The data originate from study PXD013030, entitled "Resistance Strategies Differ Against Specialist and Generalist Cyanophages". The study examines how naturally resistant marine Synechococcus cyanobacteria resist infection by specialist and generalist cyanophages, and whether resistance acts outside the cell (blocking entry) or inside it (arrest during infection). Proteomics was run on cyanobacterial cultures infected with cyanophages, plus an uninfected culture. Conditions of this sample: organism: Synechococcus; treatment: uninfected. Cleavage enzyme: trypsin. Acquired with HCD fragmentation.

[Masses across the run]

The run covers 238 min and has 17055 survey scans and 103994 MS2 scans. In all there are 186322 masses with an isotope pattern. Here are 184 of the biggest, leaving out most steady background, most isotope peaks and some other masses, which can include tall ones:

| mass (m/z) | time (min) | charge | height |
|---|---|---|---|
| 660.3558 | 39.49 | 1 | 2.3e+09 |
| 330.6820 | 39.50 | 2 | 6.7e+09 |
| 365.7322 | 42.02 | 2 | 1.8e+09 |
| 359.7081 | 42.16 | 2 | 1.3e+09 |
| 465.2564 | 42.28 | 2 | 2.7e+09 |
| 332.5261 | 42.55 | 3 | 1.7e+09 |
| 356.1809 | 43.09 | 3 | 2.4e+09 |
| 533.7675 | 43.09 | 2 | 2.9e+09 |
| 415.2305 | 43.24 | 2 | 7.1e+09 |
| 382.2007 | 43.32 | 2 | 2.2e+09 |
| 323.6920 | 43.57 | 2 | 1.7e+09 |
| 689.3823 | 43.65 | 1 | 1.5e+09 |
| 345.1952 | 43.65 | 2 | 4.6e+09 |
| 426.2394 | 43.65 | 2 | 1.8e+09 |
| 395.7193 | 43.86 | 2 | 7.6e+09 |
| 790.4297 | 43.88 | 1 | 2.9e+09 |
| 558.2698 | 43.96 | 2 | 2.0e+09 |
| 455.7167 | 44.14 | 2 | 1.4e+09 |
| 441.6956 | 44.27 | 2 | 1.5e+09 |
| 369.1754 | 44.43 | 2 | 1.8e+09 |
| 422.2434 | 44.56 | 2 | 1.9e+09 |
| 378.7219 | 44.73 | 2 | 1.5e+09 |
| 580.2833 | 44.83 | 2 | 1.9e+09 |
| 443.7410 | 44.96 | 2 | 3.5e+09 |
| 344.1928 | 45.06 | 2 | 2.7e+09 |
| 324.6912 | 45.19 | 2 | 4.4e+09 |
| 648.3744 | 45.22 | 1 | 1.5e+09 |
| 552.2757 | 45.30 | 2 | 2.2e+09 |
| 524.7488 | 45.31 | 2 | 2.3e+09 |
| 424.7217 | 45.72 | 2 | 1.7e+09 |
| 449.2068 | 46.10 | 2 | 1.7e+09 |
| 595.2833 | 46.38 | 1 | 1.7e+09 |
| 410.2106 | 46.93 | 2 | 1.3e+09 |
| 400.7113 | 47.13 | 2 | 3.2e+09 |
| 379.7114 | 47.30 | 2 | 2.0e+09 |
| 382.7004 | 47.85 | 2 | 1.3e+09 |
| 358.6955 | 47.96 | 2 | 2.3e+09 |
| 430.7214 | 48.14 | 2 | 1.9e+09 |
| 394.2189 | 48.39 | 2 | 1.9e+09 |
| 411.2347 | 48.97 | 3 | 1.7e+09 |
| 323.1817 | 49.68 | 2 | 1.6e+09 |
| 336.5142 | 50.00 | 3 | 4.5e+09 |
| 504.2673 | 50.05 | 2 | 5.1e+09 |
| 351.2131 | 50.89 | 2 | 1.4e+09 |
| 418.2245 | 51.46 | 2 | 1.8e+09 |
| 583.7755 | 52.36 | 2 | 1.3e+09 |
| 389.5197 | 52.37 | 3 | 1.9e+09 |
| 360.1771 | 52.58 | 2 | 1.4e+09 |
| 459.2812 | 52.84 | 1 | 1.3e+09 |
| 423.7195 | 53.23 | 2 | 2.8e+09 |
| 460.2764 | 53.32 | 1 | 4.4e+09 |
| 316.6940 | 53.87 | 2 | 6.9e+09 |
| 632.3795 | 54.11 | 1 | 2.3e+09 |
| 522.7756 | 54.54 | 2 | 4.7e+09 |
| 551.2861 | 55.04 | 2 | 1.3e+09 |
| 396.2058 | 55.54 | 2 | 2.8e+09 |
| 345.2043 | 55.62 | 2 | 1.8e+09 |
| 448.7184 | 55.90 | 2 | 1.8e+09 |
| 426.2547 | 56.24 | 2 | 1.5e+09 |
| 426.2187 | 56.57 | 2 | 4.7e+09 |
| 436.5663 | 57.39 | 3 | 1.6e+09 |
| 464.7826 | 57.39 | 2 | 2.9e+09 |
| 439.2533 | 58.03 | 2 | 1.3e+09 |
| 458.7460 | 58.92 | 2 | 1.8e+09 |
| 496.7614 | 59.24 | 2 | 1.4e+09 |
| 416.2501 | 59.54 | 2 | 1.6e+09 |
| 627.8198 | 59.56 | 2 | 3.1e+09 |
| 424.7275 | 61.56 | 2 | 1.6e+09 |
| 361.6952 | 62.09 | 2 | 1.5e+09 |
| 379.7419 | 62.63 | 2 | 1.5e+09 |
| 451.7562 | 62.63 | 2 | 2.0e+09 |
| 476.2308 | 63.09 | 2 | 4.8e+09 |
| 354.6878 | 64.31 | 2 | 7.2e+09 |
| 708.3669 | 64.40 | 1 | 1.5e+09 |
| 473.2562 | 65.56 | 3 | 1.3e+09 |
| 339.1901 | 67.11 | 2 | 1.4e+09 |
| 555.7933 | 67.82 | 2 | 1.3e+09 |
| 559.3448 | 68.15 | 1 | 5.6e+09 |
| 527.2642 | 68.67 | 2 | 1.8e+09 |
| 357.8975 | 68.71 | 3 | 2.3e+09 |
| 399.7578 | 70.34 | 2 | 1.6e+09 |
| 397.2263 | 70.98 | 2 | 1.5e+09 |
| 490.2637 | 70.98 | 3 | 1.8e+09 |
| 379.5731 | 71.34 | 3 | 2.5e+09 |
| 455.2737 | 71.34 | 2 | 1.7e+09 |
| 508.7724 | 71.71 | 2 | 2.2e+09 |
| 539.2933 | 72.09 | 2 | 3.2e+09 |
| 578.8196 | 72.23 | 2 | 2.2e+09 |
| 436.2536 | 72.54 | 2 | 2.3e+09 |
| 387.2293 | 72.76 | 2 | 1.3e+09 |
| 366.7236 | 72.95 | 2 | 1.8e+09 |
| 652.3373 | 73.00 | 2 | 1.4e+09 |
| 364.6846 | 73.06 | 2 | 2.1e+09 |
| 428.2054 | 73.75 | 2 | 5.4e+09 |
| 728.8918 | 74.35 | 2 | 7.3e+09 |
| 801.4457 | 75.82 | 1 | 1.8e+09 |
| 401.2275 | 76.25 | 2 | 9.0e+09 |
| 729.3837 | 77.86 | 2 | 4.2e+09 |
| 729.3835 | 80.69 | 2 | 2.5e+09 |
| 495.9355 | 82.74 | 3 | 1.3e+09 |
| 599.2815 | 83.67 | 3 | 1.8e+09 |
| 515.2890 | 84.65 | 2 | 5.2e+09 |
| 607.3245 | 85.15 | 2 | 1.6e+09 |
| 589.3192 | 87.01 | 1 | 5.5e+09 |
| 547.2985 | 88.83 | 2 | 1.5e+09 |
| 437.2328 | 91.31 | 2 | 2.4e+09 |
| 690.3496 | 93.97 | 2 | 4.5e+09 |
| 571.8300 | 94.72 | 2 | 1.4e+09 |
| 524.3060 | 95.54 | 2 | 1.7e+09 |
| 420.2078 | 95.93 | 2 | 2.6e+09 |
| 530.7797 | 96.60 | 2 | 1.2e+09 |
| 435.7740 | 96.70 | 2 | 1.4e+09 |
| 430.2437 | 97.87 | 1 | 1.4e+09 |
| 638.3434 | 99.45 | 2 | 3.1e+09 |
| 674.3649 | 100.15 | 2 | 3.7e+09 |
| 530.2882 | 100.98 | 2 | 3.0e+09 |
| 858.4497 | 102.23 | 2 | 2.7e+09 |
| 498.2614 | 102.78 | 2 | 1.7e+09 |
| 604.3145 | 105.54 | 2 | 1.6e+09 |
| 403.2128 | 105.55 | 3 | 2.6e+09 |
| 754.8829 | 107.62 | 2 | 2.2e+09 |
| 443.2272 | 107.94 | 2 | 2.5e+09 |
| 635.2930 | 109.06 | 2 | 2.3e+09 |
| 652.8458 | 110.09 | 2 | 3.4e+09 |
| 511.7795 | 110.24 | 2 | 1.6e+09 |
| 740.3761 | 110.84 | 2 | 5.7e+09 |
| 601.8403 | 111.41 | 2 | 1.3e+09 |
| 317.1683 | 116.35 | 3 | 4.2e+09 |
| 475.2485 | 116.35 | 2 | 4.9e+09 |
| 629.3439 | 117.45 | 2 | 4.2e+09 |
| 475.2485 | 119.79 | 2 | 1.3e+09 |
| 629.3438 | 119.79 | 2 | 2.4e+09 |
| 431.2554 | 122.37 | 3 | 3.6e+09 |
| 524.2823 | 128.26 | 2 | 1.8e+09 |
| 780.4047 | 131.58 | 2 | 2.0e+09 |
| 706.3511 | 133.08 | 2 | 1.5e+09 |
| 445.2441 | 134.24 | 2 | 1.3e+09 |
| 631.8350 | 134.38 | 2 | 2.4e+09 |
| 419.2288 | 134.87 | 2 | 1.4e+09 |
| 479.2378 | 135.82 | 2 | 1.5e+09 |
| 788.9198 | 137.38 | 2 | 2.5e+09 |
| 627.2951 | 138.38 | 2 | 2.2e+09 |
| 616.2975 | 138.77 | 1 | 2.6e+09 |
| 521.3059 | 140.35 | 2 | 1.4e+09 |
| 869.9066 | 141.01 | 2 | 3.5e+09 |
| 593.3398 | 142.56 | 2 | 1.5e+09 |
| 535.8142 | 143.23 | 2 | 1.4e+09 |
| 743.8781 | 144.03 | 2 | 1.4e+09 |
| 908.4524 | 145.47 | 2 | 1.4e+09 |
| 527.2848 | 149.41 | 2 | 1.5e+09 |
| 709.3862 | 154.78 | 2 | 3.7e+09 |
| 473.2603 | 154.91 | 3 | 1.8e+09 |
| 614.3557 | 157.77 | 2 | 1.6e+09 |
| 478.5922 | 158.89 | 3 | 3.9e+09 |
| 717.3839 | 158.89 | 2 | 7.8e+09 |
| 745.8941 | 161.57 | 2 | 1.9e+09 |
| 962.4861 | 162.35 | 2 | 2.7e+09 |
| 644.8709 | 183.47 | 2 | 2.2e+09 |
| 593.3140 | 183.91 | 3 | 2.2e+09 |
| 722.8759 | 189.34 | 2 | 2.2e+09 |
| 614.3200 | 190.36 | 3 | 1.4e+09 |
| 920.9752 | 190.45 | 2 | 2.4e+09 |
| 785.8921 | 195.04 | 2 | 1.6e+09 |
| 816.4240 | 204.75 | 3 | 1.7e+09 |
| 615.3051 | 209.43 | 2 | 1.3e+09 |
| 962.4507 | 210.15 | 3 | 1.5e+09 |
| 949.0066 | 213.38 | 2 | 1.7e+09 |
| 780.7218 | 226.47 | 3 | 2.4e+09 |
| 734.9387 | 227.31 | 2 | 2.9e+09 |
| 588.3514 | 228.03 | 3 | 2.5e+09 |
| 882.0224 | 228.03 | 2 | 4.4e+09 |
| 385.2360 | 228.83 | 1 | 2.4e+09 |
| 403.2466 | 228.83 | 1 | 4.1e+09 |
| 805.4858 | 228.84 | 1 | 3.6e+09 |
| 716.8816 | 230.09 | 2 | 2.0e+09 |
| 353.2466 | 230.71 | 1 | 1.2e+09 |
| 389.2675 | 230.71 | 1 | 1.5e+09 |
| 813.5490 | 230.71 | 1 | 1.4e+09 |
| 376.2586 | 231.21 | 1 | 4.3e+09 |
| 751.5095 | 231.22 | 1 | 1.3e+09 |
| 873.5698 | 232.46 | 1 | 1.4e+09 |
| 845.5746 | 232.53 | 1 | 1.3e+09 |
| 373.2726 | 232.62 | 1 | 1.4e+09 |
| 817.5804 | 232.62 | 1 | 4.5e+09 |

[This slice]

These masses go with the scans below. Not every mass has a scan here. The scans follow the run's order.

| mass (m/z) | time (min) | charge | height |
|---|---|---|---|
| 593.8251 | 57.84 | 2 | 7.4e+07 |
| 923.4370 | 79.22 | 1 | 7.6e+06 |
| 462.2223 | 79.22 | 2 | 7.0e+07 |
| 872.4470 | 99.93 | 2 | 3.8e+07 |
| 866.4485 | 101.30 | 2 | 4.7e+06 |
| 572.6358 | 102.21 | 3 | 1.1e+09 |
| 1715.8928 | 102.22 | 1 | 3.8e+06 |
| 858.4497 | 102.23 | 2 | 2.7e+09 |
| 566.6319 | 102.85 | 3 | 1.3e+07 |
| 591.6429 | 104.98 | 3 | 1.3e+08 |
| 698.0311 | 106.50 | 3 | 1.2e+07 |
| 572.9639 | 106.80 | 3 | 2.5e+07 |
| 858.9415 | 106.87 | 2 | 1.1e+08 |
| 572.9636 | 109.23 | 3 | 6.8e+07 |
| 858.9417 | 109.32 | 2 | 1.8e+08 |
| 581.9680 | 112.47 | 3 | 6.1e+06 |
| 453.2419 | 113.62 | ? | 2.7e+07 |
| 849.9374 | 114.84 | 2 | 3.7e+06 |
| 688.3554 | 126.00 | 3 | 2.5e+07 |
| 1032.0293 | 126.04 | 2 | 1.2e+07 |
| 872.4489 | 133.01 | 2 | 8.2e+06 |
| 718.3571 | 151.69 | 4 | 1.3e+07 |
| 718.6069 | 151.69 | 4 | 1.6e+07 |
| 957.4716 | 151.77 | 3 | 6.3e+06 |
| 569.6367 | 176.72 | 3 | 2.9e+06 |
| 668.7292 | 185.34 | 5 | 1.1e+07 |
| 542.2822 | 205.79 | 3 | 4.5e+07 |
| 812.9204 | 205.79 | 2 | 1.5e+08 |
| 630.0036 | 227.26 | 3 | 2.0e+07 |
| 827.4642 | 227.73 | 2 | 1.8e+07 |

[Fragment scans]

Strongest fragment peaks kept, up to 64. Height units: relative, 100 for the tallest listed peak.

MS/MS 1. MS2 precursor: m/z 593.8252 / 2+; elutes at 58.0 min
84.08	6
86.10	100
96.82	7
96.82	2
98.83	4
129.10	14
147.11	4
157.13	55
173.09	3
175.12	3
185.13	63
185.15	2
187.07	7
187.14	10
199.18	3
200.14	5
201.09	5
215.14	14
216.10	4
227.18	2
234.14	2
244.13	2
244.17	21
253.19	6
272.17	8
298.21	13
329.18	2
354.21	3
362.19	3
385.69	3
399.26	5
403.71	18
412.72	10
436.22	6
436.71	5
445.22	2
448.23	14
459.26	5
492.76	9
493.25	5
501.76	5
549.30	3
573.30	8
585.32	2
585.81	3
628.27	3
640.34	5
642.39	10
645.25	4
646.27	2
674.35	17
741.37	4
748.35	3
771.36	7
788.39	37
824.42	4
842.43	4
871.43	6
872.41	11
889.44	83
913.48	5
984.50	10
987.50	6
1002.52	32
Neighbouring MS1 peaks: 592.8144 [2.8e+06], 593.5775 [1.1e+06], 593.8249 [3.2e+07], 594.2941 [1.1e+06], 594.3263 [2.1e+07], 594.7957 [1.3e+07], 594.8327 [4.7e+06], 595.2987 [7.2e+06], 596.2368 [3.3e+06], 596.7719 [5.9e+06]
Identified fragments: 175.12: y1, 642.39: y6, 987.50: y9, 200.14: b2, 329.18: b3, 741.37: b7, 549.30: y10-H2O(2+), 585.32: precursor-NH3(2+), 84.08: imm(K-NH3), 86.10: imm(L/I)
What it could be:
- AKETDPVLSAR 0.90

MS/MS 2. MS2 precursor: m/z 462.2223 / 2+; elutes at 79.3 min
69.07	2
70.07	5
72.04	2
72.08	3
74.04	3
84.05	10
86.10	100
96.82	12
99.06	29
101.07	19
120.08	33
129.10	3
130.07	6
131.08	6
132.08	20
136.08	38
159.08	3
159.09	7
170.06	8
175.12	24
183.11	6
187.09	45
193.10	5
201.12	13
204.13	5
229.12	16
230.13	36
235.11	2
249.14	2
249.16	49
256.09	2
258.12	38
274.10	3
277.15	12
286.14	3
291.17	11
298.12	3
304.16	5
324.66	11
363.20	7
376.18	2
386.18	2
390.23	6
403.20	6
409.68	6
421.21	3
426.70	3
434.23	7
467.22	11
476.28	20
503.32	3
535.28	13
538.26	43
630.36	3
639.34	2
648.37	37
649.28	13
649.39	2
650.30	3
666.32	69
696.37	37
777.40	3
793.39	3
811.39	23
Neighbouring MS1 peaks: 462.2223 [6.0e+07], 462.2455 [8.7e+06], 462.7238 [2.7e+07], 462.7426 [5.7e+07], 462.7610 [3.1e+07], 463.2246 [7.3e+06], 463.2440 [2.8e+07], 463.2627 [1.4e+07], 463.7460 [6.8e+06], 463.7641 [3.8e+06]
Identified fragments: 175.12: y1, 304.16: y2, 467.22: y3, 538.26: y4, 666.32: y5, 426.70: y6(2+), 258.12: b2, 386.18: b3, 324.66: y5-H2O(2+), 230.13: a2, 84.05: imm(E-H2O), 101.07: imm(Q), 136.08: imm(Y), 159.09: imm(W)
What it could be:
- AWQAYER 0.99

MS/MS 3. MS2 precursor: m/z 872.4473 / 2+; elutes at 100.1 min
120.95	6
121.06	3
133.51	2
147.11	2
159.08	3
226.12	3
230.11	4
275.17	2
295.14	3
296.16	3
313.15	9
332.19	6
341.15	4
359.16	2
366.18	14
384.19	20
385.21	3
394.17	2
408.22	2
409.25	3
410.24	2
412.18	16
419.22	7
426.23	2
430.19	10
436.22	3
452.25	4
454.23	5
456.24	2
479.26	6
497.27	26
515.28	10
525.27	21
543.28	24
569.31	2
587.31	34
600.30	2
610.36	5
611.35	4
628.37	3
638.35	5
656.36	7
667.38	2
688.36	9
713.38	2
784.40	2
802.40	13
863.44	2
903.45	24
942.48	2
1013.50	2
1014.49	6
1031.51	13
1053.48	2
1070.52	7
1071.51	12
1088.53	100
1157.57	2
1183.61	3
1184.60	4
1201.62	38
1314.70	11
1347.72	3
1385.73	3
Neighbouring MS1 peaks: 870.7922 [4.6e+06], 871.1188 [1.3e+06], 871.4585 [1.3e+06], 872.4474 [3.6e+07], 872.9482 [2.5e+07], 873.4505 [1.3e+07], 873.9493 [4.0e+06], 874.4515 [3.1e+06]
Identified fragments: 147.11: y1, 275.17: y3, 332.19: y4, 419.22: y5, 587.31: y7, 688.36: y8, 802.40: y9, 903.45: y10, 1031.51: y11, 1088.53: y12, 1201.62: y13, 1314.70: y14, 1385.73: y15, 159.08: b2, 230.11: b3, 359.16: b4, 430.19: b5, 543.28: b6, 656.36: b7, 713.38: b8, 942.48: b10, 1157.57: b12, 784.40: y9-H2O, 1013.50: y11-H2O, 1014.49: y11-NH3, 1070.52: y12-H2O, 1071.51: y12-NH3, 1183.61: y13-H2O, 1184.60: y13-NH3, 341.15: b4-H2O, 412.18: b5-H2O, 525.27: b6-H2O, 638.35: b7-H2O, 515.28: a6, 628.37: a7, 863.44: precursor-H2O(2+), 295.14: internal NTP-H2O, 313.15: internal NTP, 384.19: internal NTPA, 385.21: internal AT[Formyl]AL
What it could be:
- SAAT[Formyl]ALIGQTNTPASGGAK 0.90

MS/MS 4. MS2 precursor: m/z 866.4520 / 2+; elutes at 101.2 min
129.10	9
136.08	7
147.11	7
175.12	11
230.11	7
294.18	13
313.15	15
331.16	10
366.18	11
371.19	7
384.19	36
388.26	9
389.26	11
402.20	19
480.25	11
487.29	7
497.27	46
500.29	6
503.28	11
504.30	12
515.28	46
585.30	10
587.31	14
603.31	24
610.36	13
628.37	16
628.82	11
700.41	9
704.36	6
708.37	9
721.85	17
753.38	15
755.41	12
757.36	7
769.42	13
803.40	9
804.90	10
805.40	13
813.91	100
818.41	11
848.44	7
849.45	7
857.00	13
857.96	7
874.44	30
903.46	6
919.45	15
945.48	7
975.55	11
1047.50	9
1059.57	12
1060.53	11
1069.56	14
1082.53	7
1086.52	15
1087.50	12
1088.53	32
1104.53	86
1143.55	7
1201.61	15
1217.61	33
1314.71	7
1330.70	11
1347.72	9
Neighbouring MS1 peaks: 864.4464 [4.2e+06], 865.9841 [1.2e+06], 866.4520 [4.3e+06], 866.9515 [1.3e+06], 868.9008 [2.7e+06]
Identified fragments: 147.11: y1, 603.31: y7, 704.36: y8, 818.41: y9, 919.45: y10, 1047.50: y11, 1104.53: y12, 1217.61: y13, 1330.70: y14, 230.11: b3, 331.16: b4, 402.20: b5, 515.28: b6, 628.37: b7, 129.10: y1-H2O, 585.30: y7-H2O, 1086.52: y12-H2O, 1087.50: y12-NH3, 313.15: b4-H2O, 384.19: b5-H2O, 497.27: b6-H2O, 610.36: b7-H2O, 487.29: a6
What it could be:
- SAATALIGQTNTP[Oxidation]ASGGAK 0.35

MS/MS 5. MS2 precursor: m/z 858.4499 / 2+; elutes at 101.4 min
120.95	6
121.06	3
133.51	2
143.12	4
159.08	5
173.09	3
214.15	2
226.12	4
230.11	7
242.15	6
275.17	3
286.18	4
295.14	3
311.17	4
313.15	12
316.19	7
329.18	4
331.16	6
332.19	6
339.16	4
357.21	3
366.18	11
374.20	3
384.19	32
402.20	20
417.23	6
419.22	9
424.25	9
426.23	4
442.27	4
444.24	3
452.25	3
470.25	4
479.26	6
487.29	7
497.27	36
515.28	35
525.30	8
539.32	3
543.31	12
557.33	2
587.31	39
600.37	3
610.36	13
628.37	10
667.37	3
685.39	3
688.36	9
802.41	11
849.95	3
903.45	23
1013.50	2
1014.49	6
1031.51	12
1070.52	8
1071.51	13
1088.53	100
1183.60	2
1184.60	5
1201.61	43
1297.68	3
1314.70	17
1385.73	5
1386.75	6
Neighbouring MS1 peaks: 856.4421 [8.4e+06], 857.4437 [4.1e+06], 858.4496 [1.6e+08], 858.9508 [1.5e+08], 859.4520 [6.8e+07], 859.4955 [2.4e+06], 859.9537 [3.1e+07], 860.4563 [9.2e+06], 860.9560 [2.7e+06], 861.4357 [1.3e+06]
Relative to scan 3, the neutral mass is about 27.99 Da lighter. The peaks in common include scan 3's y8, y9, y10, y11, y12, y13, y14 and y15. Shifted by that mass: that scan's b4 to 331.16, b5 to 402.20, b6 to 515.28, b7 to 628.37, b8 to 685.39.
Identified fragments: 275.17: y3, 332.19: y4, 419.22: y5, 587.31: y7, 688.36: y8, 802.41: y9, 903.45: y10, 1031.51: y11, 1088.53: y12, 1201.61: y13, 1314.70: y14, 1385.73: y15, 159.08: b2, 230.11: b3, 331.16: b4, 402.20: b5, 515.28: b6, 628.37: b7, 685.39: b8, 1297.68: b14, 1013.50: y11-H2O, 1014.49: y11-NH3, 1070.52: y12-H2O, 1071.51: y12-NH3, 1183.60: y13-H2O, 1184.60: y13-NH3, 313.15: b4-H2O, 384.19: b5-H2O, 497.27: b6-H2O, 610.36: b7-H2O, 667.37: b8-H2O, 374.20: a5, 487.29: a6, 600.37: a7, 173.09: internal AT, 286.18: internal TAL, 357.21: internal ATAL
What it could be:
- SAATALIGQTNTPASGGAK 0.99

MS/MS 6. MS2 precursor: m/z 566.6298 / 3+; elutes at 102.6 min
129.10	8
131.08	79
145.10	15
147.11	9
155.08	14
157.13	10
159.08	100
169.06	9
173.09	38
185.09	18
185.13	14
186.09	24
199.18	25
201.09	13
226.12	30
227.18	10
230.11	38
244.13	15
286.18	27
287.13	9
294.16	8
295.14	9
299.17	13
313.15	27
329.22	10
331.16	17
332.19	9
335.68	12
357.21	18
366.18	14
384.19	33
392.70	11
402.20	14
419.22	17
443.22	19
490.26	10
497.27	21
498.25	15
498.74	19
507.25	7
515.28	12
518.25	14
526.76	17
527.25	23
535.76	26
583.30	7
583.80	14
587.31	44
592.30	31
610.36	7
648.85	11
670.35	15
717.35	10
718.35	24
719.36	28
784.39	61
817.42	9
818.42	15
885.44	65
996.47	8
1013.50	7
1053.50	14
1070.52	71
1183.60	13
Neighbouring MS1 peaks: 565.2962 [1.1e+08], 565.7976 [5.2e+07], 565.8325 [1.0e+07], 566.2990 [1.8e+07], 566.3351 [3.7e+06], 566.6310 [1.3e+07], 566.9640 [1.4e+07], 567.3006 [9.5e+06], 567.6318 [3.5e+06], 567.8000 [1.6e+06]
Against scan 5, the neutral mass is about 18.02 Da lighter. The peaks in common include that scan's b2, b3, b4, b5, b6, y4, y5 and y7. Shifted by that mass: that scan's y8 to 670.35, y9 to 784.39, y10 to 885.44, y11 to 1013.50, y12 to 1070.52.
Identified fragments: 147.11: y1, 332.19: y4, 419.22: y5, 490.26: y6, 587.31: y7, 294.16: y7(2+), 670.35: y8, 335.68: y8(2+), 784.39: y9, 392.70: y9(2+), 885.44: y10, 443.22: y10(2+), 1013.50: y11, 507.25: y11(2+), 1070.52: y12, 535.76: y12(2+), 1183.60: y13, 592.30: y13(2+), 648.85: y14(2+), 159.08: b2, 230.11: b3, 331.16: b4, 402.20: b5, 515.28: b6, 129.10: y1-H2O, 996.47: y11-NH3, 498.25: y11-H2O(2+), 498.74: y11-NH3(2+), 1053.50: y12-NH3, 526.76: y12-H2O(2+), 527.25: y12-NH3(2+), 583.30: y13-H2O(2+), 583.80: y13-NH3(2+), 313.15: b4-H2O, 384.19: b5-H2O, 497.27: b6-H2O, 610.36: b7-H2O, 131.08: a2, 145.10: internal AT-CO, 155.08: internal AT-H2O, 157.13: internal AL-CO, 173.09: internal AT, 185.13: internal AL, 186.09: internal GQ, 199.18: internal LI-CO, 226.12: internal AAT-H2O, 227.18: internal LI, 244.13: internal AAT, 286.18: internal TAL, 287.13: internal GQT, 295.14: internal NT[Dehydrated]P, 299.17: internal IGQ, 357.21: internal ATAL, 366.18: internal NT[Dehydrated]PA
What it could be:
- SAATALIGQTNT[Dehydrated]PASGGAK 0.90

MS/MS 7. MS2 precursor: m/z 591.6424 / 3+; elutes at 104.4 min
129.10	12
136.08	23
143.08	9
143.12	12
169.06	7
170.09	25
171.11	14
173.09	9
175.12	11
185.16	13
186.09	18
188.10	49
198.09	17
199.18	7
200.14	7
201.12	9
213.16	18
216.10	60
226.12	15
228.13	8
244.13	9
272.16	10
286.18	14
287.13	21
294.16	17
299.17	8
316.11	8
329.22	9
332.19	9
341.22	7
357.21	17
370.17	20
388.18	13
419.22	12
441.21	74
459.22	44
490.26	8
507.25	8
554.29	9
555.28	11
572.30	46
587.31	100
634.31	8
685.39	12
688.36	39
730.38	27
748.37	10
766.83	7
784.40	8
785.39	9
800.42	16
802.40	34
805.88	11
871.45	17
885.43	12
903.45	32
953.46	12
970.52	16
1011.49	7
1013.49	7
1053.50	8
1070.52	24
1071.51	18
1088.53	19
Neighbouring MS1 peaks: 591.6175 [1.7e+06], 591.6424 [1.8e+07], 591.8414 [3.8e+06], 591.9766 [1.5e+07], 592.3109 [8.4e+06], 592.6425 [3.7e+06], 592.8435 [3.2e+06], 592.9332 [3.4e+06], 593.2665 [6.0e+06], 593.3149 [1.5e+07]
Compared with scan 5, this peptide measures about 57.02 Da heavier. The peaks in common include that scan's y4, y5, y7, y8, y9, y10 and y12. Moved by the same mass: that scan's b2 to 216.10, b3 to 287.13, b4 to 388.18, b5 to 459.22, b6 to 572.30.
Identified fragments: 332.19: y4, 419.22: y5, 490.26: y6, 587.31: y7, 294.16: y7(2+), 688.36: y8, 802.40: y9, 903.45: y10, 1088.53: y12, 216.10: b2, 287.13: b3, 388.18: b4, 459.22: b5, 572.30: b6, 685.39: b7, 129.10: y1-H2O, 200.14: y2-H2O, 201.12: y2-NH3, 784.40: y9-H2O, 785.39: y9-NH3, 507.25: y11-H2O(2+), 1070.52: y12-H2O, 1071.51: y12-NH3, 198.09: b2-H2O, 370.17: b4-H2O, 441.21: b5-H2O, 554.29: b6-H2O, 188.10: a2, 143.08: internal AA, 143.12: internal IG-CO, 171.11: internal IG, 173.09: internal AT, 186.09: internal GQ, 226.12: internal AAT-H2O, 244.13: internal AAT, 286.18: internal TAL, 299.17: internal IGQ, 357.21: internal ATAL
What it could be:
- [Carbamidomethyl]-SAATALIGQTNTPASGGAK 0.75

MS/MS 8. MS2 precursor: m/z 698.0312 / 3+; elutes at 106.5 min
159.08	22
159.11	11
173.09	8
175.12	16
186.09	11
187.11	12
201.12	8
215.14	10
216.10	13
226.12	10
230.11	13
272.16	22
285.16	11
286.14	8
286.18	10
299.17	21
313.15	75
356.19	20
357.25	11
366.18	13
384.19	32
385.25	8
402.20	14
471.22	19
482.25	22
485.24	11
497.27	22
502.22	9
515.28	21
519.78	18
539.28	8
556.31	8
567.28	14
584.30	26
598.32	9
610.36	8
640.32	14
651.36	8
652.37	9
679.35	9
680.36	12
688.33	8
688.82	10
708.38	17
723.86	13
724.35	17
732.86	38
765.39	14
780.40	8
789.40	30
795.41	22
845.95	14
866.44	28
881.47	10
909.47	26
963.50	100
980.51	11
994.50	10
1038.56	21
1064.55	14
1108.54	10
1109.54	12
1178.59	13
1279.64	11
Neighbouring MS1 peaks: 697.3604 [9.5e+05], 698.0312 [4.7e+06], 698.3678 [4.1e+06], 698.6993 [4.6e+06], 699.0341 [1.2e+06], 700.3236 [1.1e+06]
Compared with scan 5, the neutral mass is about 376.19 Da heavier. Recurring here: that scan's b2, b3, b5 and b6. Moved by the same mass: that scan's y3 to 651.36 (y5 here), y4 to 708.38 (y6 here), y5 to 795.41 (y7 here), y7 to 963.50 (y9 here), y8 to 1064.55 (y10 here).
Identified fragments: 175.12: y1, 651.36: y5, 708.38: y6, 795.41: y7, 866.44: y8, 963.50: y9, 482.25: y9(2+), 1064.55: y10, 1178.59: y11, 1279.64: y12, 640.32: y12(2+), 732.86: y14(2+), 789.40: y15(2+), 845.95: y16(2+), 881.47: y17(2+), 159.08: b2, 230.11: b3, 402.20: b5, 515.28: b6, 723.86: y14-H2O(2+), 724.35: y14-NH3(2+), 780.40: y15-H2O(2+), 313.15: b4-H2O, 384.19: b5-H2O, 497.27: b6-H2O, 610.36: b7-H2O, 173.09: internal AT, 186.09: internal GQ, 216.10: internal TN, 286.18: internal TAL, 299.17: internal IGQ
What it could be:
- SAATALIGQTNTPASGGAK[Carbamidomethyl]YR 0.70

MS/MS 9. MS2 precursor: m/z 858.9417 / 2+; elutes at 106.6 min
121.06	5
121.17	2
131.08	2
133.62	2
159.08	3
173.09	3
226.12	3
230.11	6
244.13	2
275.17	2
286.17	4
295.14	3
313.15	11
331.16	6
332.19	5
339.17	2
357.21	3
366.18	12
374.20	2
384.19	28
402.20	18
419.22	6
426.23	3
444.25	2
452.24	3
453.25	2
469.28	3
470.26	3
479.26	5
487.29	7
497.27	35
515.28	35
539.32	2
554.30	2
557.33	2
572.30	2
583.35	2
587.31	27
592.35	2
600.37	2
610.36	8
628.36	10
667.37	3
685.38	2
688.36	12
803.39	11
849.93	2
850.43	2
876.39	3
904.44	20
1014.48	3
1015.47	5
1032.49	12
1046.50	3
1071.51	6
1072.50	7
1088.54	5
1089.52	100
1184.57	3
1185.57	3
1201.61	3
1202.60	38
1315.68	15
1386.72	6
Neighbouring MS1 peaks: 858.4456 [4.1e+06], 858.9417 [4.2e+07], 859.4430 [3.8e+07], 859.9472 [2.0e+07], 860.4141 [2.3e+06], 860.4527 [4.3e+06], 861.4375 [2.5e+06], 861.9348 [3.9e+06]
Compared with scan 5, the neutral mass is about 0.98 Da heavier. Shared peaks include scan 5's b6, b7, b8, y3, y4, y5, y7 and y8. Shifted by that mass: scan 5's y9 to 803.39, y10 to 904.44, y11 to 1032.49, y12 to 1089.52, y13 to 1202.60.
Identified fragments: 275.17: y3, 332.19: y4, 419.22: y5, 587.31: y7, 688.36: y8, 803.39: y9, 904.44: y10, 1032.49: y11, 1089.52: y12, 1202.60: y13, 1315.68: y14, 1386.72: y15, 159.08: b2, 230.11: b3, 331.16: b4, 402.20: b5, 515.28: b6, 628.36: b7, 685.38: b8, 1014.48: y11-H2O, 1015.47: y11-NH3, 1071.51: y12-H2O, 1072.50: y12-NH3, 1185.57: y13-NH3, 313.15: b4-H2O, 384.19: b5-H2O, 497.27: b6-H2O, 610.36: b7-H2O, 667.37: b8-H2O, 131.08: a2, 374.20: a5, 487.29: a6, 600.37: a7, 849.93: precursor-H2O(2+), 850.43: precursor-NH3(2+), 173.09: internal AT, 226.12: internal AAT-H2O, 244.13: internal AAT, 286.17: internal TAL, 357.21: internal ATAL
What it could be:
- SAATALIGQTN[Deamidated]TPASGGAK 0.99

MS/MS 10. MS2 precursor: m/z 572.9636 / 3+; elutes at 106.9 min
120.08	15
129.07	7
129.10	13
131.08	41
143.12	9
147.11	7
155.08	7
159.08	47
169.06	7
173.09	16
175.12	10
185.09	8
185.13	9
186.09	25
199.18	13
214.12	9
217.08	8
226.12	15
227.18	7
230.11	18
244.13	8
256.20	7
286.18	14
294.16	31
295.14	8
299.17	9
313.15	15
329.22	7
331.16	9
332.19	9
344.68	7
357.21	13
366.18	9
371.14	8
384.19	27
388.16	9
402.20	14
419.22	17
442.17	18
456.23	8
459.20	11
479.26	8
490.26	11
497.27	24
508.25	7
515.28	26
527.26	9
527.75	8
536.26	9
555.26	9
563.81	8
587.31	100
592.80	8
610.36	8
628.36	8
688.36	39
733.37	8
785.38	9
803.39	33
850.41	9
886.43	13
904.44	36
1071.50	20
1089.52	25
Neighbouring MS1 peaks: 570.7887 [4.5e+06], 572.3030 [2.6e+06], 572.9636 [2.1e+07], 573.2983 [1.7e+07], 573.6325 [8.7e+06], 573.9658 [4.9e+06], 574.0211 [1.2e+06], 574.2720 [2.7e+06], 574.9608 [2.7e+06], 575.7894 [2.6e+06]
Same neutral mass as scan 9, in a different charge state and at about the same time. The peaks in common include that scan's b7, y4, y5, y7, y8, y9, y10 and y12.
Identified fragments: 147.11: y1, 332.19: y4, 419.22: y5, 490.26: y6, 587.31: y7, 294.16: y7(2+), 688.36: y8, 344.68: y8(2+), 803.39: y9, 904.44: y10, 1089.52: y12, 159.08: b2, 230.11: b3, 331.16: b4, 402.20: b5, 515.28: b6, 628.36: b7, 129.10: y1-H2O, 785.38: y9-H2O, 886.43: y10-H2O, 1071.50: y12-H2O, 536.26: y12-H2O(2+), 592.80: y13-H2O(2+), 313.15: b4-H2O, 384.19: b5-H2O, 497.27: b6-H2O, 610.36: b7-H2O, 131.08: a2, 129.07: internal GA, 155.08: internal AT-H2O, 173.09: internal AT, 185.13: internal AL, 186.09: internal GQ, 199.18: internal LI-CO, 217.08: internal TN[Deamidated], 226.12: internal AAT-H2O, 227.18: internal LI, 244.13: internal AAT, 286.18: internal TAL, 299.17: internal IGQ, 357.21: internal ATAL
What it could be:
- SAATALIGQTN[Deamidated]TPASGGAK 0.99

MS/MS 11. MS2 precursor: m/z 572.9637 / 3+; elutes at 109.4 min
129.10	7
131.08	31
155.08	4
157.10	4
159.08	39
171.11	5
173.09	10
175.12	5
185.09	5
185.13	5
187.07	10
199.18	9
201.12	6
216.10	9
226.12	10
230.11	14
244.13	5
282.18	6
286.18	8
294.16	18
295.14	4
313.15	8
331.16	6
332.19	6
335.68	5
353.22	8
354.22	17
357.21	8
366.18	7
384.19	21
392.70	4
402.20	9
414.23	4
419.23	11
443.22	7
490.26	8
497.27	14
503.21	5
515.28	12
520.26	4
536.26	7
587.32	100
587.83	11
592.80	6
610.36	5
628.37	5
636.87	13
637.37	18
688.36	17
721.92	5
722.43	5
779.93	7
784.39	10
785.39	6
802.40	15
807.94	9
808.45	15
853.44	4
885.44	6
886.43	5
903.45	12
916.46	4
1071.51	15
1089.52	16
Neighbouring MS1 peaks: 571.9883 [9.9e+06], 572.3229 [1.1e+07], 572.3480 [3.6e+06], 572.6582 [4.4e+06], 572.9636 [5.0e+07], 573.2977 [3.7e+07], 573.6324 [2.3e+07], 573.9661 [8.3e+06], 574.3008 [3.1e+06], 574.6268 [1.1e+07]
Same precursor as scan 10, but 3 min later. A modification may sit on another residue here, which would move the fragments between the two sites. Recurring here: scan 10's b7, y4, y5, y6, y7, y7(2+), y8 and y12.
Identified fragments: 332.19: y4, 419.23: y5, 490.26: y6, 587.32: y7, 294.16: y7(2+), 688.36: y8, 802.40: y9, 903.45: y10, 1089.52: y12, 159.08: b2, 230.11: b3, 331.16: b4, 402.20: b5, 515.28: b6, 628.37: b7, 129.10: y1-H2O, 201.12: y2-NH3, 335.68: y8-H2O(2+), 784.39: y9-H2O, 785.39: y9-NH3, 392.70: y9-H2O(2+), 885.44: y10-H2O, 886.43: y10-NH3, 443.22: y10-H2O(2+), 1071.51: y12-H2O, 536.26: y12-H2O(2+), 592.80: y13-H2O(2+), 313.15: b4-H2O, 384.19: b5-H2O, 497.27: b6-H2O, 610.36: b7-H2O, 131.08: a2, 155.08: internal AT-H2O, 171.11: internal IG, 173.09: internal AT, 185.13: internal AL, 187.07: internal GQ[Deamidated], 216.10: internal TN, 226.12: internal AAT-H2O, 244.13: internal AAT, 286.18: internal TAL, 357.21: internal ATAL
What it could be:
- SAATALIGQ[Deamidated]TNTPASGGAK 0.95

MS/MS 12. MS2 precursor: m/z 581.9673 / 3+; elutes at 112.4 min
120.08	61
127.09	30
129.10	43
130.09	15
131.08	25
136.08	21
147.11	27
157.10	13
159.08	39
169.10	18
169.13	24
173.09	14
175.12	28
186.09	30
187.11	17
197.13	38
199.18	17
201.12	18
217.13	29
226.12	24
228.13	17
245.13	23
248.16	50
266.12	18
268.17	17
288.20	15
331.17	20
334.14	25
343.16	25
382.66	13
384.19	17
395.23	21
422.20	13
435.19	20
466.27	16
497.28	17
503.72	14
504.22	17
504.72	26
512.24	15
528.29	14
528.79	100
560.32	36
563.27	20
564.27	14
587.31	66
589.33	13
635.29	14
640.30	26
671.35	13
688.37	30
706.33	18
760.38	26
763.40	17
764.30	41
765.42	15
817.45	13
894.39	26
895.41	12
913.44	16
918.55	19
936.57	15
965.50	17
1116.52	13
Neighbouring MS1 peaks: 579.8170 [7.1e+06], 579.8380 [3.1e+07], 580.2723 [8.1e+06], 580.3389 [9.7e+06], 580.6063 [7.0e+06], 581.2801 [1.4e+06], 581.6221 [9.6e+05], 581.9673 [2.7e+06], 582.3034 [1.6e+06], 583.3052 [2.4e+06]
Identified fragments: 147.11: y1, 587.31: y7, 688.37: y8, 1116.52: y12, 159.08: b2, 129.10: y1-H2O, 130.09: y1-NH3, 201.12: y2-NH3, 913.44: y10-H2O, 384.19: b5-H2O, 497.28: b6-H2O, 131.08: a2
What it could be:
- SAATALIGQT[Formyl]NTPASGGAK 0.35

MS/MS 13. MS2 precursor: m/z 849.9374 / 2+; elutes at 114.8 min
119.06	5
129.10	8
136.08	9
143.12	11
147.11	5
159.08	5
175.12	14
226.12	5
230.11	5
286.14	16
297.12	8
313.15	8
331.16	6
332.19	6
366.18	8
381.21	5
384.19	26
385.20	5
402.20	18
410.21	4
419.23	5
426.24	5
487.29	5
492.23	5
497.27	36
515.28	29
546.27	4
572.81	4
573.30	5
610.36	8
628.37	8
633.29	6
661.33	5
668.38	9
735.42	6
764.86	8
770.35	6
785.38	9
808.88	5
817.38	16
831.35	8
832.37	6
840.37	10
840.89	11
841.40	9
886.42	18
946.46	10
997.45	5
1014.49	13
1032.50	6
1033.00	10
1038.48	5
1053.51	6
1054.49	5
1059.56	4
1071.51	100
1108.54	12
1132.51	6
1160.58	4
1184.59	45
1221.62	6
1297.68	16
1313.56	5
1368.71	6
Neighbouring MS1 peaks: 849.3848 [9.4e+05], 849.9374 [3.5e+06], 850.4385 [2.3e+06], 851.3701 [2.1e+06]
Against scan 5, this peptide measures about 17.02 Da lighter. Recurring here: that scan's b2, b3, b4, b5, b6, b7, y4 and y5. Shifted by that mass: scan 5's y9 to 785.38, y10 to 886.42, y11 to 1014.49, y12 to 1071.51, y13 to 1184.59.
Identified fragments: 147.11: y1, 332.19: y4, 419.23: y5, 785.38: y9, 886.42: y10, 1014.49: y11, 1071.51: y12, 1184.59: y13, 1297.68: y14, 1368.71: y15, 159.08: b2, 230.11: b3, 331.16: b4, 402.20: b5, 515.28: b6, 628.37: b7, 129.10: y1-H2O, 997.45: y11-NH3, 1053.51: y12-H2O, 1054.49: y12-NH3, 313.15: b4-H2O, 384.19: b5-H2O, 497.27: b6-H2O, 610.36: b7-H2O, 487.29: a6
What it could be:
- SAATALIGQTN[Ammonia-loss]TPASGGAK 0.70

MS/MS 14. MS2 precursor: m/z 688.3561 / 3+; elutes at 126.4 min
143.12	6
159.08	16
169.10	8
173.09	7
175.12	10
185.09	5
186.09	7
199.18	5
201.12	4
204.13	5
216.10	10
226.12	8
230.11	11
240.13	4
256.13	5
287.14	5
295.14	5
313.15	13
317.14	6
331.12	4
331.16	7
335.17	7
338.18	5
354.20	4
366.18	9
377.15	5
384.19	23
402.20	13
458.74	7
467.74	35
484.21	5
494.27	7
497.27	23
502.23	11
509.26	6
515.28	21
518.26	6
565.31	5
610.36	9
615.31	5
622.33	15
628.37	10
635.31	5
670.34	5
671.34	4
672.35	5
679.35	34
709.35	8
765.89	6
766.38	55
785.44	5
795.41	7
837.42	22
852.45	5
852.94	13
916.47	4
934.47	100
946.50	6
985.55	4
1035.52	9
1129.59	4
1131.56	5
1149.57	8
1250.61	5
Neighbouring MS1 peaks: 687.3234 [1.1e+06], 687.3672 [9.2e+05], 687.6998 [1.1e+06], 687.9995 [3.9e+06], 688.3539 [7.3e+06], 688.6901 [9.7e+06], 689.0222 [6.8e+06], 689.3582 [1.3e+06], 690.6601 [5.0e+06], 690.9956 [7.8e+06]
Relative to scan 5, this peptide measures about 347.16 Da heavier. Shared peaks include scan 5's b2, b3, b4, b5, b6 and b7. Moved by the same mass: that scan's y3 to 622.33 (y5 here), y4 to 679.35 (y6 here), y5 to 766.38 (y7 here), y7 to 934.47 (y9 here), y8 to 1035.52 (y10 here).
Identified fragments: 175.12: y1, 338.18: y2, 494.27: y3, 565.31: y4, 622.33: y5, 679.35: y6, 766.38: y7, 837.42: y8, 934.47: y9, 467.74: y9(2+), 1035.52: y10, 518.26: y10(2+), 1149.57: y11, 1250.61: y12, 159.08: b2, 230.11: b3, 331.16: b4, 402.20: b5, 515.28: b6, 628.37: b7, 1129.59: b12, 916.47: y9-H2O, 458.74: y9-H2O(2+), 509.26: y10-H2O(2+), 1131.56: y11-H2O, 709.35: y14-H2O(2+), 765.89: y15-H2O(2+), 313.15: b4-H2O, 384.19: b5-H2O, 497.27: b6-H2O, 610.36: b7-H2O, 169.10: internal PA, 173.09: internal AT, 186.09: internal GQ, 216.10: internal TN, 256.13: internal PAS, 287.14: internal GQT, 317.14: internal TNT
What it could be:
- SAATALIGQTNTPASGGAK[Formyl]YR 0.90

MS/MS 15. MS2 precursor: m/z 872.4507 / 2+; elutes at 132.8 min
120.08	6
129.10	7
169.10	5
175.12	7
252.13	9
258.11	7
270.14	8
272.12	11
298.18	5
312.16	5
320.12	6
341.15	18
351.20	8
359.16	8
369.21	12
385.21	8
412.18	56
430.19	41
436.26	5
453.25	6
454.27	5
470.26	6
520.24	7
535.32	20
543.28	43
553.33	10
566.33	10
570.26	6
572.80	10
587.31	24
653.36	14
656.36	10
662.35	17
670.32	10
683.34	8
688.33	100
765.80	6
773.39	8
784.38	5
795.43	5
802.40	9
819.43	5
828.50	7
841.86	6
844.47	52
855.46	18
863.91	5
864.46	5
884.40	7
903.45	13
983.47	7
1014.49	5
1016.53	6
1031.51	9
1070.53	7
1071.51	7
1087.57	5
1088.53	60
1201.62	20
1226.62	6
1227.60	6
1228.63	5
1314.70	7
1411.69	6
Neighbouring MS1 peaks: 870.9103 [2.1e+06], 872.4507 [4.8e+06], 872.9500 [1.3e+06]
Same precursor as scan 3, but 33 min later. A modification may sit on another residue here, which would move the fragments between the two sites. Recurring here: that scan's b7, y7, y9, y10, y11, y12, y13 and y14.
Identified fragments: 587.31: y7, 802.40: y9, 903.45: y10, 1031.51: y11, 1088.53: y12, 1201.62: y13, 1314.70: y14, 258.11: b3, 359.16: b4, 430.19: b5, 543.28: b6, 656.36: b7, 129.10: y1-H2O, 1014.49: y11-NH3, 1070.53: y12-H2O, 1071.51: y12-NH3, 341.15: b4-H2O, 412.18: b5-H2O, 169.10: internal PA, 252.13: internal TPA-H2O, 270.14: internal TPA
What it could be:
- S[Formyl]AATALIGQTNTPASGGAK 0.55
- [Formyl]-SAATALIGQTNTPASGGAK 0.30
Localization is not certain.

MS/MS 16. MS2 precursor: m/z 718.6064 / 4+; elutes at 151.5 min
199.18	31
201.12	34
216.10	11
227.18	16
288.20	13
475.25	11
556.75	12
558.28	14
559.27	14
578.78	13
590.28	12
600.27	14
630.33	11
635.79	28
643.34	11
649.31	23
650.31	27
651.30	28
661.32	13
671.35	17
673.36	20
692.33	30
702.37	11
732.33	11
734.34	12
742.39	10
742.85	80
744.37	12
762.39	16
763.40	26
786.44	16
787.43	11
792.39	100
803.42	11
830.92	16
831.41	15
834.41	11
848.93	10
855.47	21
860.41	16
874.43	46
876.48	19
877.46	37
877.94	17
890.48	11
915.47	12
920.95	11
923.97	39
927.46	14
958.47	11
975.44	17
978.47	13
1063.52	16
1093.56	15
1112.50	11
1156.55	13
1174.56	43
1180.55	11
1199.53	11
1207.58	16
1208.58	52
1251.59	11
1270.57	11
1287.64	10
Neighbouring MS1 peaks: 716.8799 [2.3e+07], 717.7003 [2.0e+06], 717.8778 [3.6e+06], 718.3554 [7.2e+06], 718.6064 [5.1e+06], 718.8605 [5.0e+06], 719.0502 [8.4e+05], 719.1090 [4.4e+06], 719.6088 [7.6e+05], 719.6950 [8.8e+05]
Identified fragments: 475.25: y4, 590.28: y5, 661.32: y6, 860.41: y9, 975.44: y10, 1112.50: y11, 556.75: y11(2+), 1199.53: y12, 600.27: y12(2+), 1270.57: y13, 635.79: y13(2+), 692.33: y14(2+), 742.85: y15(2+), 792.39: y16(2+), 848.93: y17(2+), 920.95: y19(2+), 978.47: y20(2+), 216.10: b2, 673.36: b6, 786.44: b7, 915.47: b8, 559.27: b10(2+), 1174.56: b11, 1287.64: b12, 734.34: y15-NH3(2+), 1156.55: b11-H2O, 578.78: b11-H2O(2+), 201.12: internal VT
What it could be:
- TNTKIDIEDSGIVTIASHDGAAADEAQK with an M+1 precursor 0.99

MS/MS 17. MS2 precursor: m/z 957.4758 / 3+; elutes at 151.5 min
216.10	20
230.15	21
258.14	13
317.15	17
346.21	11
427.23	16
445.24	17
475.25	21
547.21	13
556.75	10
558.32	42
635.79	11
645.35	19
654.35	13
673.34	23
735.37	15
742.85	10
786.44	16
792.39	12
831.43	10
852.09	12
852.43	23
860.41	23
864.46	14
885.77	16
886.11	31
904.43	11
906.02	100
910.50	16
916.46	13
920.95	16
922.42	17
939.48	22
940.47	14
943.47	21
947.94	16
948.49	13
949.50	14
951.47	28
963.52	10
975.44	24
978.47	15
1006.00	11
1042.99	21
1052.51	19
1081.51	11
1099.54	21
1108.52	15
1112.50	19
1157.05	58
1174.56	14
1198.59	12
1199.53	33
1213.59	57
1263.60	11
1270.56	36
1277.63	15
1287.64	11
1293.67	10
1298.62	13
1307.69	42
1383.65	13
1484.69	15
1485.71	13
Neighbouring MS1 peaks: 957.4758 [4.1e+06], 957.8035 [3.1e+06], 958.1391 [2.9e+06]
Identified fragments: 346.21: y3, 475.25: y4, 860.41: y9, 975.44: y10, 1112.50: y11, 556.75: y11(2+), 1199.53: y12, 1270.56: y13, 635.79: y13(2+), 1383.65: y14, 1484.69: y15, 742.85: y15(2+), 792.39: y16(2+), 920.95: y19(2+), 978.47: y20(2+), 1042.99: y21(2+), 1099.54: y22(2+), 1157.05: y23(2+), 1213.59: y24(2+), 1277.63: y25(2+), 852.09: y25(3+), 885.77: y26(3+), 216.10: b2, 317.15: b3, 445.24: b4, 558.32: b5, 673.34: b6, 786.44: b7, 1174.56: b11, 1287.64: b12, 948.49: b18(2+), 1006.00: b19(2+), 1198.59: b24(2+), 1298.62: b26(2+), 258.14: y2-NH3, 427.23: b4-H2O, 735.37: b14-H2O(2+), 939.48: b18-H2O(2+), 951.47: precursor-H2O(3+), 230.15: internal TK, 852.43: y25(3+) isotope, 886.11: y26(3+) isotope
What it could be:
- TNTKIDIEDSGIVTIASHDGAAADEAQK 0.99

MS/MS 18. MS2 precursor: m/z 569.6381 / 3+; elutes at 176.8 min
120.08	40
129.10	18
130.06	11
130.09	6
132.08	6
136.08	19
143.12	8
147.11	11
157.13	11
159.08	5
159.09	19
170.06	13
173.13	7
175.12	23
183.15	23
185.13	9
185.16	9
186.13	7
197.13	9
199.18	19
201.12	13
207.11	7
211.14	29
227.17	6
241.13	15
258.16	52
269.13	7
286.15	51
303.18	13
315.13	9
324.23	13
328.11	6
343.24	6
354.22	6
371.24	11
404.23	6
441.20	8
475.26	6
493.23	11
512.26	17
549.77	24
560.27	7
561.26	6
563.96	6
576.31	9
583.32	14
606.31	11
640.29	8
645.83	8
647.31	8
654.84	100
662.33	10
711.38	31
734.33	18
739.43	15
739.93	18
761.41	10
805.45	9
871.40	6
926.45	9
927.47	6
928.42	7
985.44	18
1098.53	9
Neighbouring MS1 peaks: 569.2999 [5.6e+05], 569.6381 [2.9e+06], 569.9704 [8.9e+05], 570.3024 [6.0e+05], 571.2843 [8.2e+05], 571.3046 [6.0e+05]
Identified fragments: 175.12: y1, 303.18: y2, 647.31: y6, 734.33: y7, 871.40: y8, 928.42: y9, 985.44: y10, 493.23: y10(2+), 1098.53: y11, 549.77: y11(2+), 606.31: y12(2+), 654.84: y13(2+), 711.38: y14(2+), 286.15: b2, 645.83: y13-H2O(2+), 258.16: a2, 371.24: a3, 563.96: precursor-NH3(3+), 183.15: internal IP-CO, 199.18: internal LL-CO, 211.14: internal IP, 227.17: internal LL, 324.23: internal IPL, 159.09: imm(W)
What it could be:
- WVIPLLGGHSSGAEQR 0.99

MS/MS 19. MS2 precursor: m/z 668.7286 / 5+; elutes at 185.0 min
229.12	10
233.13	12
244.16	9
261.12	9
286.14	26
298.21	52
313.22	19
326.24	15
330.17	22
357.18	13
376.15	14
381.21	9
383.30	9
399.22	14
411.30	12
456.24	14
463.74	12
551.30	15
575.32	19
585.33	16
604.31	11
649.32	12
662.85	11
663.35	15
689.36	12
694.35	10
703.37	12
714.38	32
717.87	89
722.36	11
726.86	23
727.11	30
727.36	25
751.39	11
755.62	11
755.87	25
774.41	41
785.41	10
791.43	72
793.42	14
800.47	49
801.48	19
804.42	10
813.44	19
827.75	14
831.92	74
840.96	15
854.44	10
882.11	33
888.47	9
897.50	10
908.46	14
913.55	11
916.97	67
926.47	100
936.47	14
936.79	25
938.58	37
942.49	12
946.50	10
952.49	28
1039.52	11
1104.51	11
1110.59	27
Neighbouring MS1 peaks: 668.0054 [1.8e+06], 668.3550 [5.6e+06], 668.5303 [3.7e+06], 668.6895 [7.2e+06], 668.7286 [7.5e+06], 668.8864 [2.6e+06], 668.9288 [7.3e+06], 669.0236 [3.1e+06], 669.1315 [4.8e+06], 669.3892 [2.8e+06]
Identified fragments: 585.33: y5, 714.38: y6, 813.44: y7, 942.49: y8, 649.32: y11(2+), 946.50: y16(2+)
What it could be:
- [Acetyl]-TLDPYYETM[Oxidation]YILRPDIPEEEVESHLTK 0.60
Likely also present: VAGLDLGADDYLPKPFSPK, 3+, precursor 668.35. Ions: 244.16: y2, 456.24: b5, 575.32: y5, 800.47: y7, 913.55: y8

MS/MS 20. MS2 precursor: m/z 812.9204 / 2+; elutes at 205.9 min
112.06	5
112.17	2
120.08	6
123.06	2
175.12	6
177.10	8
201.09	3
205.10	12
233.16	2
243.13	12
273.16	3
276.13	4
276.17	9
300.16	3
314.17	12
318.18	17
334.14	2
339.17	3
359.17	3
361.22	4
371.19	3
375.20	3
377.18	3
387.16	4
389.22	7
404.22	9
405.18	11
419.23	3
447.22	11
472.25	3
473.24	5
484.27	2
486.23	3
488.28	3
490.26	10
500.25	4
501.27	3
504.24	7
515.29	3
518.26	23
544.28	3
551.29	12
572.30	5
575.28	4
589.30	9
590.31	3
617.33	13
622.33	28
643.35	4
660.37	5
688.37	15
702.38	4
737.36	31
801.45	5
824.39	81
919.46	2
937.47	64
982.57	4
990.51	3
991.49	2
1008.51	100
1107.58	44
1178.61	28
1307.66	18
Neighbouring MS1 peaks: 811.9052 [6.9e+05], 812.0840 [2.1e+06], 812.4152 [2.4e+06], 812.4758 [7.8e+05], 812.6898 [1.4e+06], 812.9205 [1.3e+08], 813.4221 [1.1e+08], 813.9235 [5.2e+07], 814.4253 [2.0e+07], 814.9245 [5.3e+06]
Identified fragments: 175.12: y1, 276.17: y2, 404.22: y3, 551.29: y4, 622.33: y5, 737.36: y6, 824.39: y7, 937.47: y8, 1008.51: y9, 1107.58: y10, 1178.61: y11, 1307.66: y12, 205.10: b2, 318.18: b3, 447.22: b4, 518.26: b5, 617.33: b6, 688.37: b7, 801.45: b8, 919.46: y8-H2O, 990.51: y9-H2O, 500.25: b5-H2O, 177.10: a2, 419.23: a4, 490.26: a5, 660.37: a7, 201.09: internal EA, 243.13: internal IE, 276.13: internal FQ, 300.16: internal EAV, 314.17: internal IEA, 334.14: internal DAF, 359.17: internal FQT-H2O, 371.19: internal EAVA, 377.18: internal FQT, 120.08: imm(F)
What it could be:
- GFIEAVALSDAFQTR 0.99

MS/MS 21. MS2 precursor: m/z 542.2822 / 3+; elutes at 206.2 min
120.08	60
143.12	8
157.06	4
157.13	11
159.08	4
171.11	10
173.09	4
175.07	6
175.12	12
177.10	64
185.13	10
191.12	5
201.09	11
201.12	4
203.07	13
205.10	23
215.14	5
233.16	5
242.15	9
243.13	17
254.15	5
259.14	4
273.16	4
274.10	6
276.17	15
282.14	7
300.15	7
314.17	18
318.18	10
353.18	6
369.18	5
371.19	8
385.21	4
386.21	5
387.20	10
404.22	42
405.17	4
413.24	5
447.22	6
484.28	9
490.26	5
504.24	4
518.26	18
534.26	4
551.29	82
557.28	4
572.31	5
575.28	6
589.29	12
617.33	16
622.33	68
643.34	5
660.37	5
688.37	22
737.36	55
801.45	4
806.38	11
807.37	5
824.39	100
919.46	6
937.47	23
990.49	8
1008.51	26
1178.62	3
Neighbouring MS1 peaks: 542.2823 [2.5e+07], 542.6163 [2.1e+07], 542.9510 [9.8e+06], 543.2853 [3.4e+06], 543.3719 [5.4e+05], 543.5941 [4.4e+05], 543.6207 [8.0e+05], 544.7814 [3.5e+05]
Same neutral mass as scan 20, at another charge and at about the same time. Recurring here: scan 20's y3, y4, y5, y6, y7, y8, y9 and y11.
Identified fragments: 175.12: y1, 276.17: y2, 404.22: y3, 551.29: y4, 622.33: y5, 737.36: y6, 369.18: y6(2+), 824.39: y7, 937.47: y8, 1008.51: y9, 1178.62: y11, 205.10: b2, 318.18: b3, 447.22: b4, 518.26: b5, 617.33: b6, 688.37: b7, 801.45: b8, 259.14: y2-NH3, 386.21: y3-H2O, 387.20: y3-NH3, 534.26: y4-NH3, 806.38: y7-H2O, 807.37: y7-NH3, 919.46: y8-H2O, 990.49: y9-H2O, 177.10: a2, 490.26: a5, 660.37: a7, 143.12: internal AV-CO, 157.13: internal AL-CO, 171.11: internal AV, 173.09: internal EA-CO, 175.07: internal SD-CO, 185.13: internal AL, 201.09: internal EA, 201.12: internal LS, 203.07: internal SD, 215.14: internal IE-CO, 242.15: internal AVA, 243.13: internal IE, 274.10: internal SDA, 282.14: internal EAV-H2O, 300.15: internal EAV, 314.17: internal IEA, 371.19: internal EAVA, 120.08: imm(F)
What it could be:
- GFIEAVALSDAFQTR 0.99

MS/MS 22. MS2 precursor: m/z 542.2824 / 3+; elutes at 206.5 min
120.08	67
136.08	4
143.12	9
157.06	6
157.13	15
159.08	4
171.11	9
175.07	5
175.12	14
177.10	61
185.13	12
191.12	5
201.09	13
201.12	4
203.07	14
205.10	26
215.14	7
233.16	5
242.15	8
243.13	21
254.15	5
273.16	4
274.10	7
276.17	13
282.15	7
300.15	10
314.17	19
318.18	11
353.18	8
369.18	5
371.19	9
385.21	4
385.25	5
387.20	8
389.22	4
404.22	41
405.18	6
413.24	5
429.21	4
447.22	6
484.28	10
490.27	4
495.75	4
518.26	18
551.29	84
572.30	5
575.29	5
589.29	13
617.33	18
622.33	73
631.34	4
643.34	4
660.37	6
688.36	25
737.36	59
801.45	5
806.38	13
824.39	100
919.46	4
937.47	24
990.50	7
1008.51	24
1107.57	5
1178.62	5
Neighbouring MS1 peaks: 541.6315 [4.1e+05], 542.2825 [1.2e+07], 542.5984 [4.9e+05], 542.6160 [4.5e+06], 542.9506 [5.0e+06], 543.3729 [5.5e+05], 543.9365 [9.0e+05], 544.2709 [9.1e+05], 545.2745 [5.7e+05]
Same precursor as scan 21 and at about the same time. Recurring here: that scan's y4, y5, y6, y6(2+), y7, y8, y9 and y11.
Identified fragments: 175.12: y1, 276.17: y2, 404.22: y3, 551.29: y4, 622.33: y5, 737.36: y6, 369.18: y6(2+), 824.39: y7, 937.47: y8, 1008.51: y9, 1107.57: y10, 1178.62: y11, 205.10: b2, 318.18: b3, 447.22: b4, 518.26: b5, 617.33: b6, 688.36: b7, 801.45: b8, 387.20: y3-NH3, 806.38: y7-H2O, 919.46: y8-H2O, 990.50: y9-H2O, 495.75: y9-H2O(2+), 177.10: a2, 490.27: a5, 660.37: a7, 143.12: internal AV-CO, 157.13: internal AL-CO, 171.11: internal AV, 175.07: internal SD-CO, 185.13: internal AL, 201.09: internal EA, 201.12: internal LS, 203.07: internal SD, 215.14: internal IE-CO, 242.15: internal AVA, 243.13: internal IE, 274.10: internal SDA, 282.15: internal EAV-H2O, 300.15: internal EAV, 314.17: internal IEA, 371.19: internal EAVA, 413.24: internal IEAV, 120.08: imm(F)
What it could be:
- GFIEAVALSDAFQTR 0.99

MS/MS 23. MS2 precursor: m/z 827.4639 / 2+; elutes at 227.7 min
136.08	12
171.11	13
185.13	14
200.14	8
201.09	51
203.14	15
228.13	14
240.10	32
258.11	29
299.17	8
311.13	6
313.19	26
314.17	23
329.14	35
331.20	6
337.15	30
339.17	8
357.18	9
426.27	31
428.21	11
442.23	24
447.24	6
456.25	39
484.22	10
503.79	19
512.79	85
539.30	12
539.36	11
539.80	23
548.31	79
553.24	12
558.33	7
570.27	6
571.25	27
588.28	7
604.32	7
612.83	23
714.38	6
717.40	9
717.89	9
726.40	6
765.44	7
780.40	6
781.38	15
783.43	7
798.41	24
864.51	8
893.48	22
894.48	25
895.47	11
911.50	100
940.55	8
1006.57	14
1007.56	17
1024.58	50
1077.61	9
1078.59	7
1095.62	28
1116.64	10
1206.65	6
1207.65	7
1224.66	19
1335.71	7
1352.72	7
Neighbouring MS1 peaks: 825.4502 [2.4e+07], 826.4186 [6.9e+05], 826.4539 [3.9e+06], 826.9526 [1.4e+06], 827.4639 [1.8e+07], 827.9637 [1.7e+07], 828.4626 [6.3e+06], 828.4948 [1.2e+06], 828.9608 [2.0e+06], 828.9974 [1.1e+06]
Identified fragments: 203.14: y2, 588.28: b5, 798.41: b7, 911.50: b8, 1024.58: b9, 1095.62: b10, 1224.66: b11, 1352.72: b12, 185.13: y2-H2O, 726.40: y7-NH3, 337.15: b3-NH3, 484.22: b4-NH3, 570.27: b5-H2O, 571.25: b5-NH3, 780.40: b7-H2O, 781.38: b7-NH3, 893.48: b8-H2O, 1006.57: b9-H2O, 1007.56: b9-NH3, 1077.61: b10-H2O, 1078.59: b10-NH3, 1206.65: b11-H2O, 299.17: internal QVA, 311.13: internal AEQ-H2O, 314.17: internal LAE, 329.14: internal AEQ, 339.17: internal EQV-H2O, 357.18: internal EQV, 428.21: internal AEQV, 442.23: internal LAEQ, 1207.65: b11-H2O isotope
What it could be:
- QPQFSPLILAEQVAI 0.99

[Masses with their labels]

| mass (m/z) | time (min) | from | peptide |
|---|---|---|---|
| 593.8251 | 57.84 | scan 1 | AKETDPVLSAR |
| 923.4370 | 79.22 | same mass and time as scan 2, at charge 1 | AWQAYER |
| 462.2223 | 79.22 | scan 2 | AWQAYER |
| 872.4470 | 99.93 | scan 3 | SAAT[Formyl]ALIGQTNTPASGGAK |
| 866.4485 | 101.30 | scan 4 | SAATALIGQTNTP[Oxidation]ASGGAK (only a guess) |
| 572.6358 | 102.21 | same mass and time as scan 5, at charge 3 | SAATALIGQTNTPASGGAK |
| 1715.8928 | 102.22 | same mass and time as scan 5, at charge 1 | SAATALIGQTNTPASGGAK |
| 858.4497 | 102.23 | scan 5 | SAATALIGQTNTPASGGAK |
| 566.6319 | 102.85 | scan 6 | SAATALIGQTNT[Dehydrated]PASGGAK |
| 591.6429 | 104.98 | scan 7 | [Carbamidomethyl]-SAATALIGQTNTPASGGAK (uncertain) |
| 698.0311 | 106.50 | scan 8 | SAATALIGQTNTPASGGAK[Carbamidomethyl]YR (uncertain) |
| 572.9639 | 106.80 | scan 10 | SAATALIGQTN[Deamidated]TPASGGAK |
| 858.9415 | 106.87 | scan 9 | SAATALIGQTN[Deamidated]TPASGGAK |
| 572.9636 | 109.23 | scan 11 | SAATALIGQ[Deamidated]TNTPASGGAK |
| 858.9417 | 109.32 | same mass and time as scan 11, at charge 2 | SAATALIGQ[Deamidated]TNTPASGGAK |
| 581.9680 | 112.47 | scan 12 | SAATALIGQT[Formyl]NTPASGGAK (only a guess) |
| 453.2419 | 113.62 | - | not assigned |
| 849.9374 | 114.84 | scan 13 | SAATALIGQTN[Ammonia-loss]TPASGGAK (uncertain) |
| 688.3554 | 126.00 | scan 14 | SAATALIGQTNTPASGGAK[Formyl]YR |
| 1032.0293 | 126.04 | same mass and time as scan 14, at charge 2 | SAATALIGQTNTPASGGAK[Formyl]YR |
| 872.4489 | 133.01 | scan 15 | S[Formyl]AATALIGQTNTPASGGAK (site uncertain) |
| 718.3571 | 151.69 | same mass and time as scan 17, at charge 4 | TNTKIDIEDSGIVTIASHDGAAADEAQK |
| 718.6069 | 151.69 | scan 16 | TNTKIDIEDSGIVTIASHDGAAADEAQK with an M+1 precursor |
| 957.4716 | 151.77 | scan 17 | TNTKIDIEDSGIVTIASHDGAAADEAQK |
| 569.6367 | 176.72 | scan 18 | WVIPLLGGHSSGAEQR |
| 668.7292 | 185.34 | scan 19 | [Acetyl]-TLDPYYETM[Oxidation]YILRPDIPEEEVESHLTK (uncertain) |
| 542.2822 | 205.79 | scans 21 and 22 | GFIEAVALSDAFQTR |
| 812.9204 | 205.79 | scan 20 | GFIEAVALSDAFQTR |
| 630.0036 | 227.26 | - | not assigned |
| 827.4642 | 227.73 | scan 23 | QPQFSPLILAEQVAI |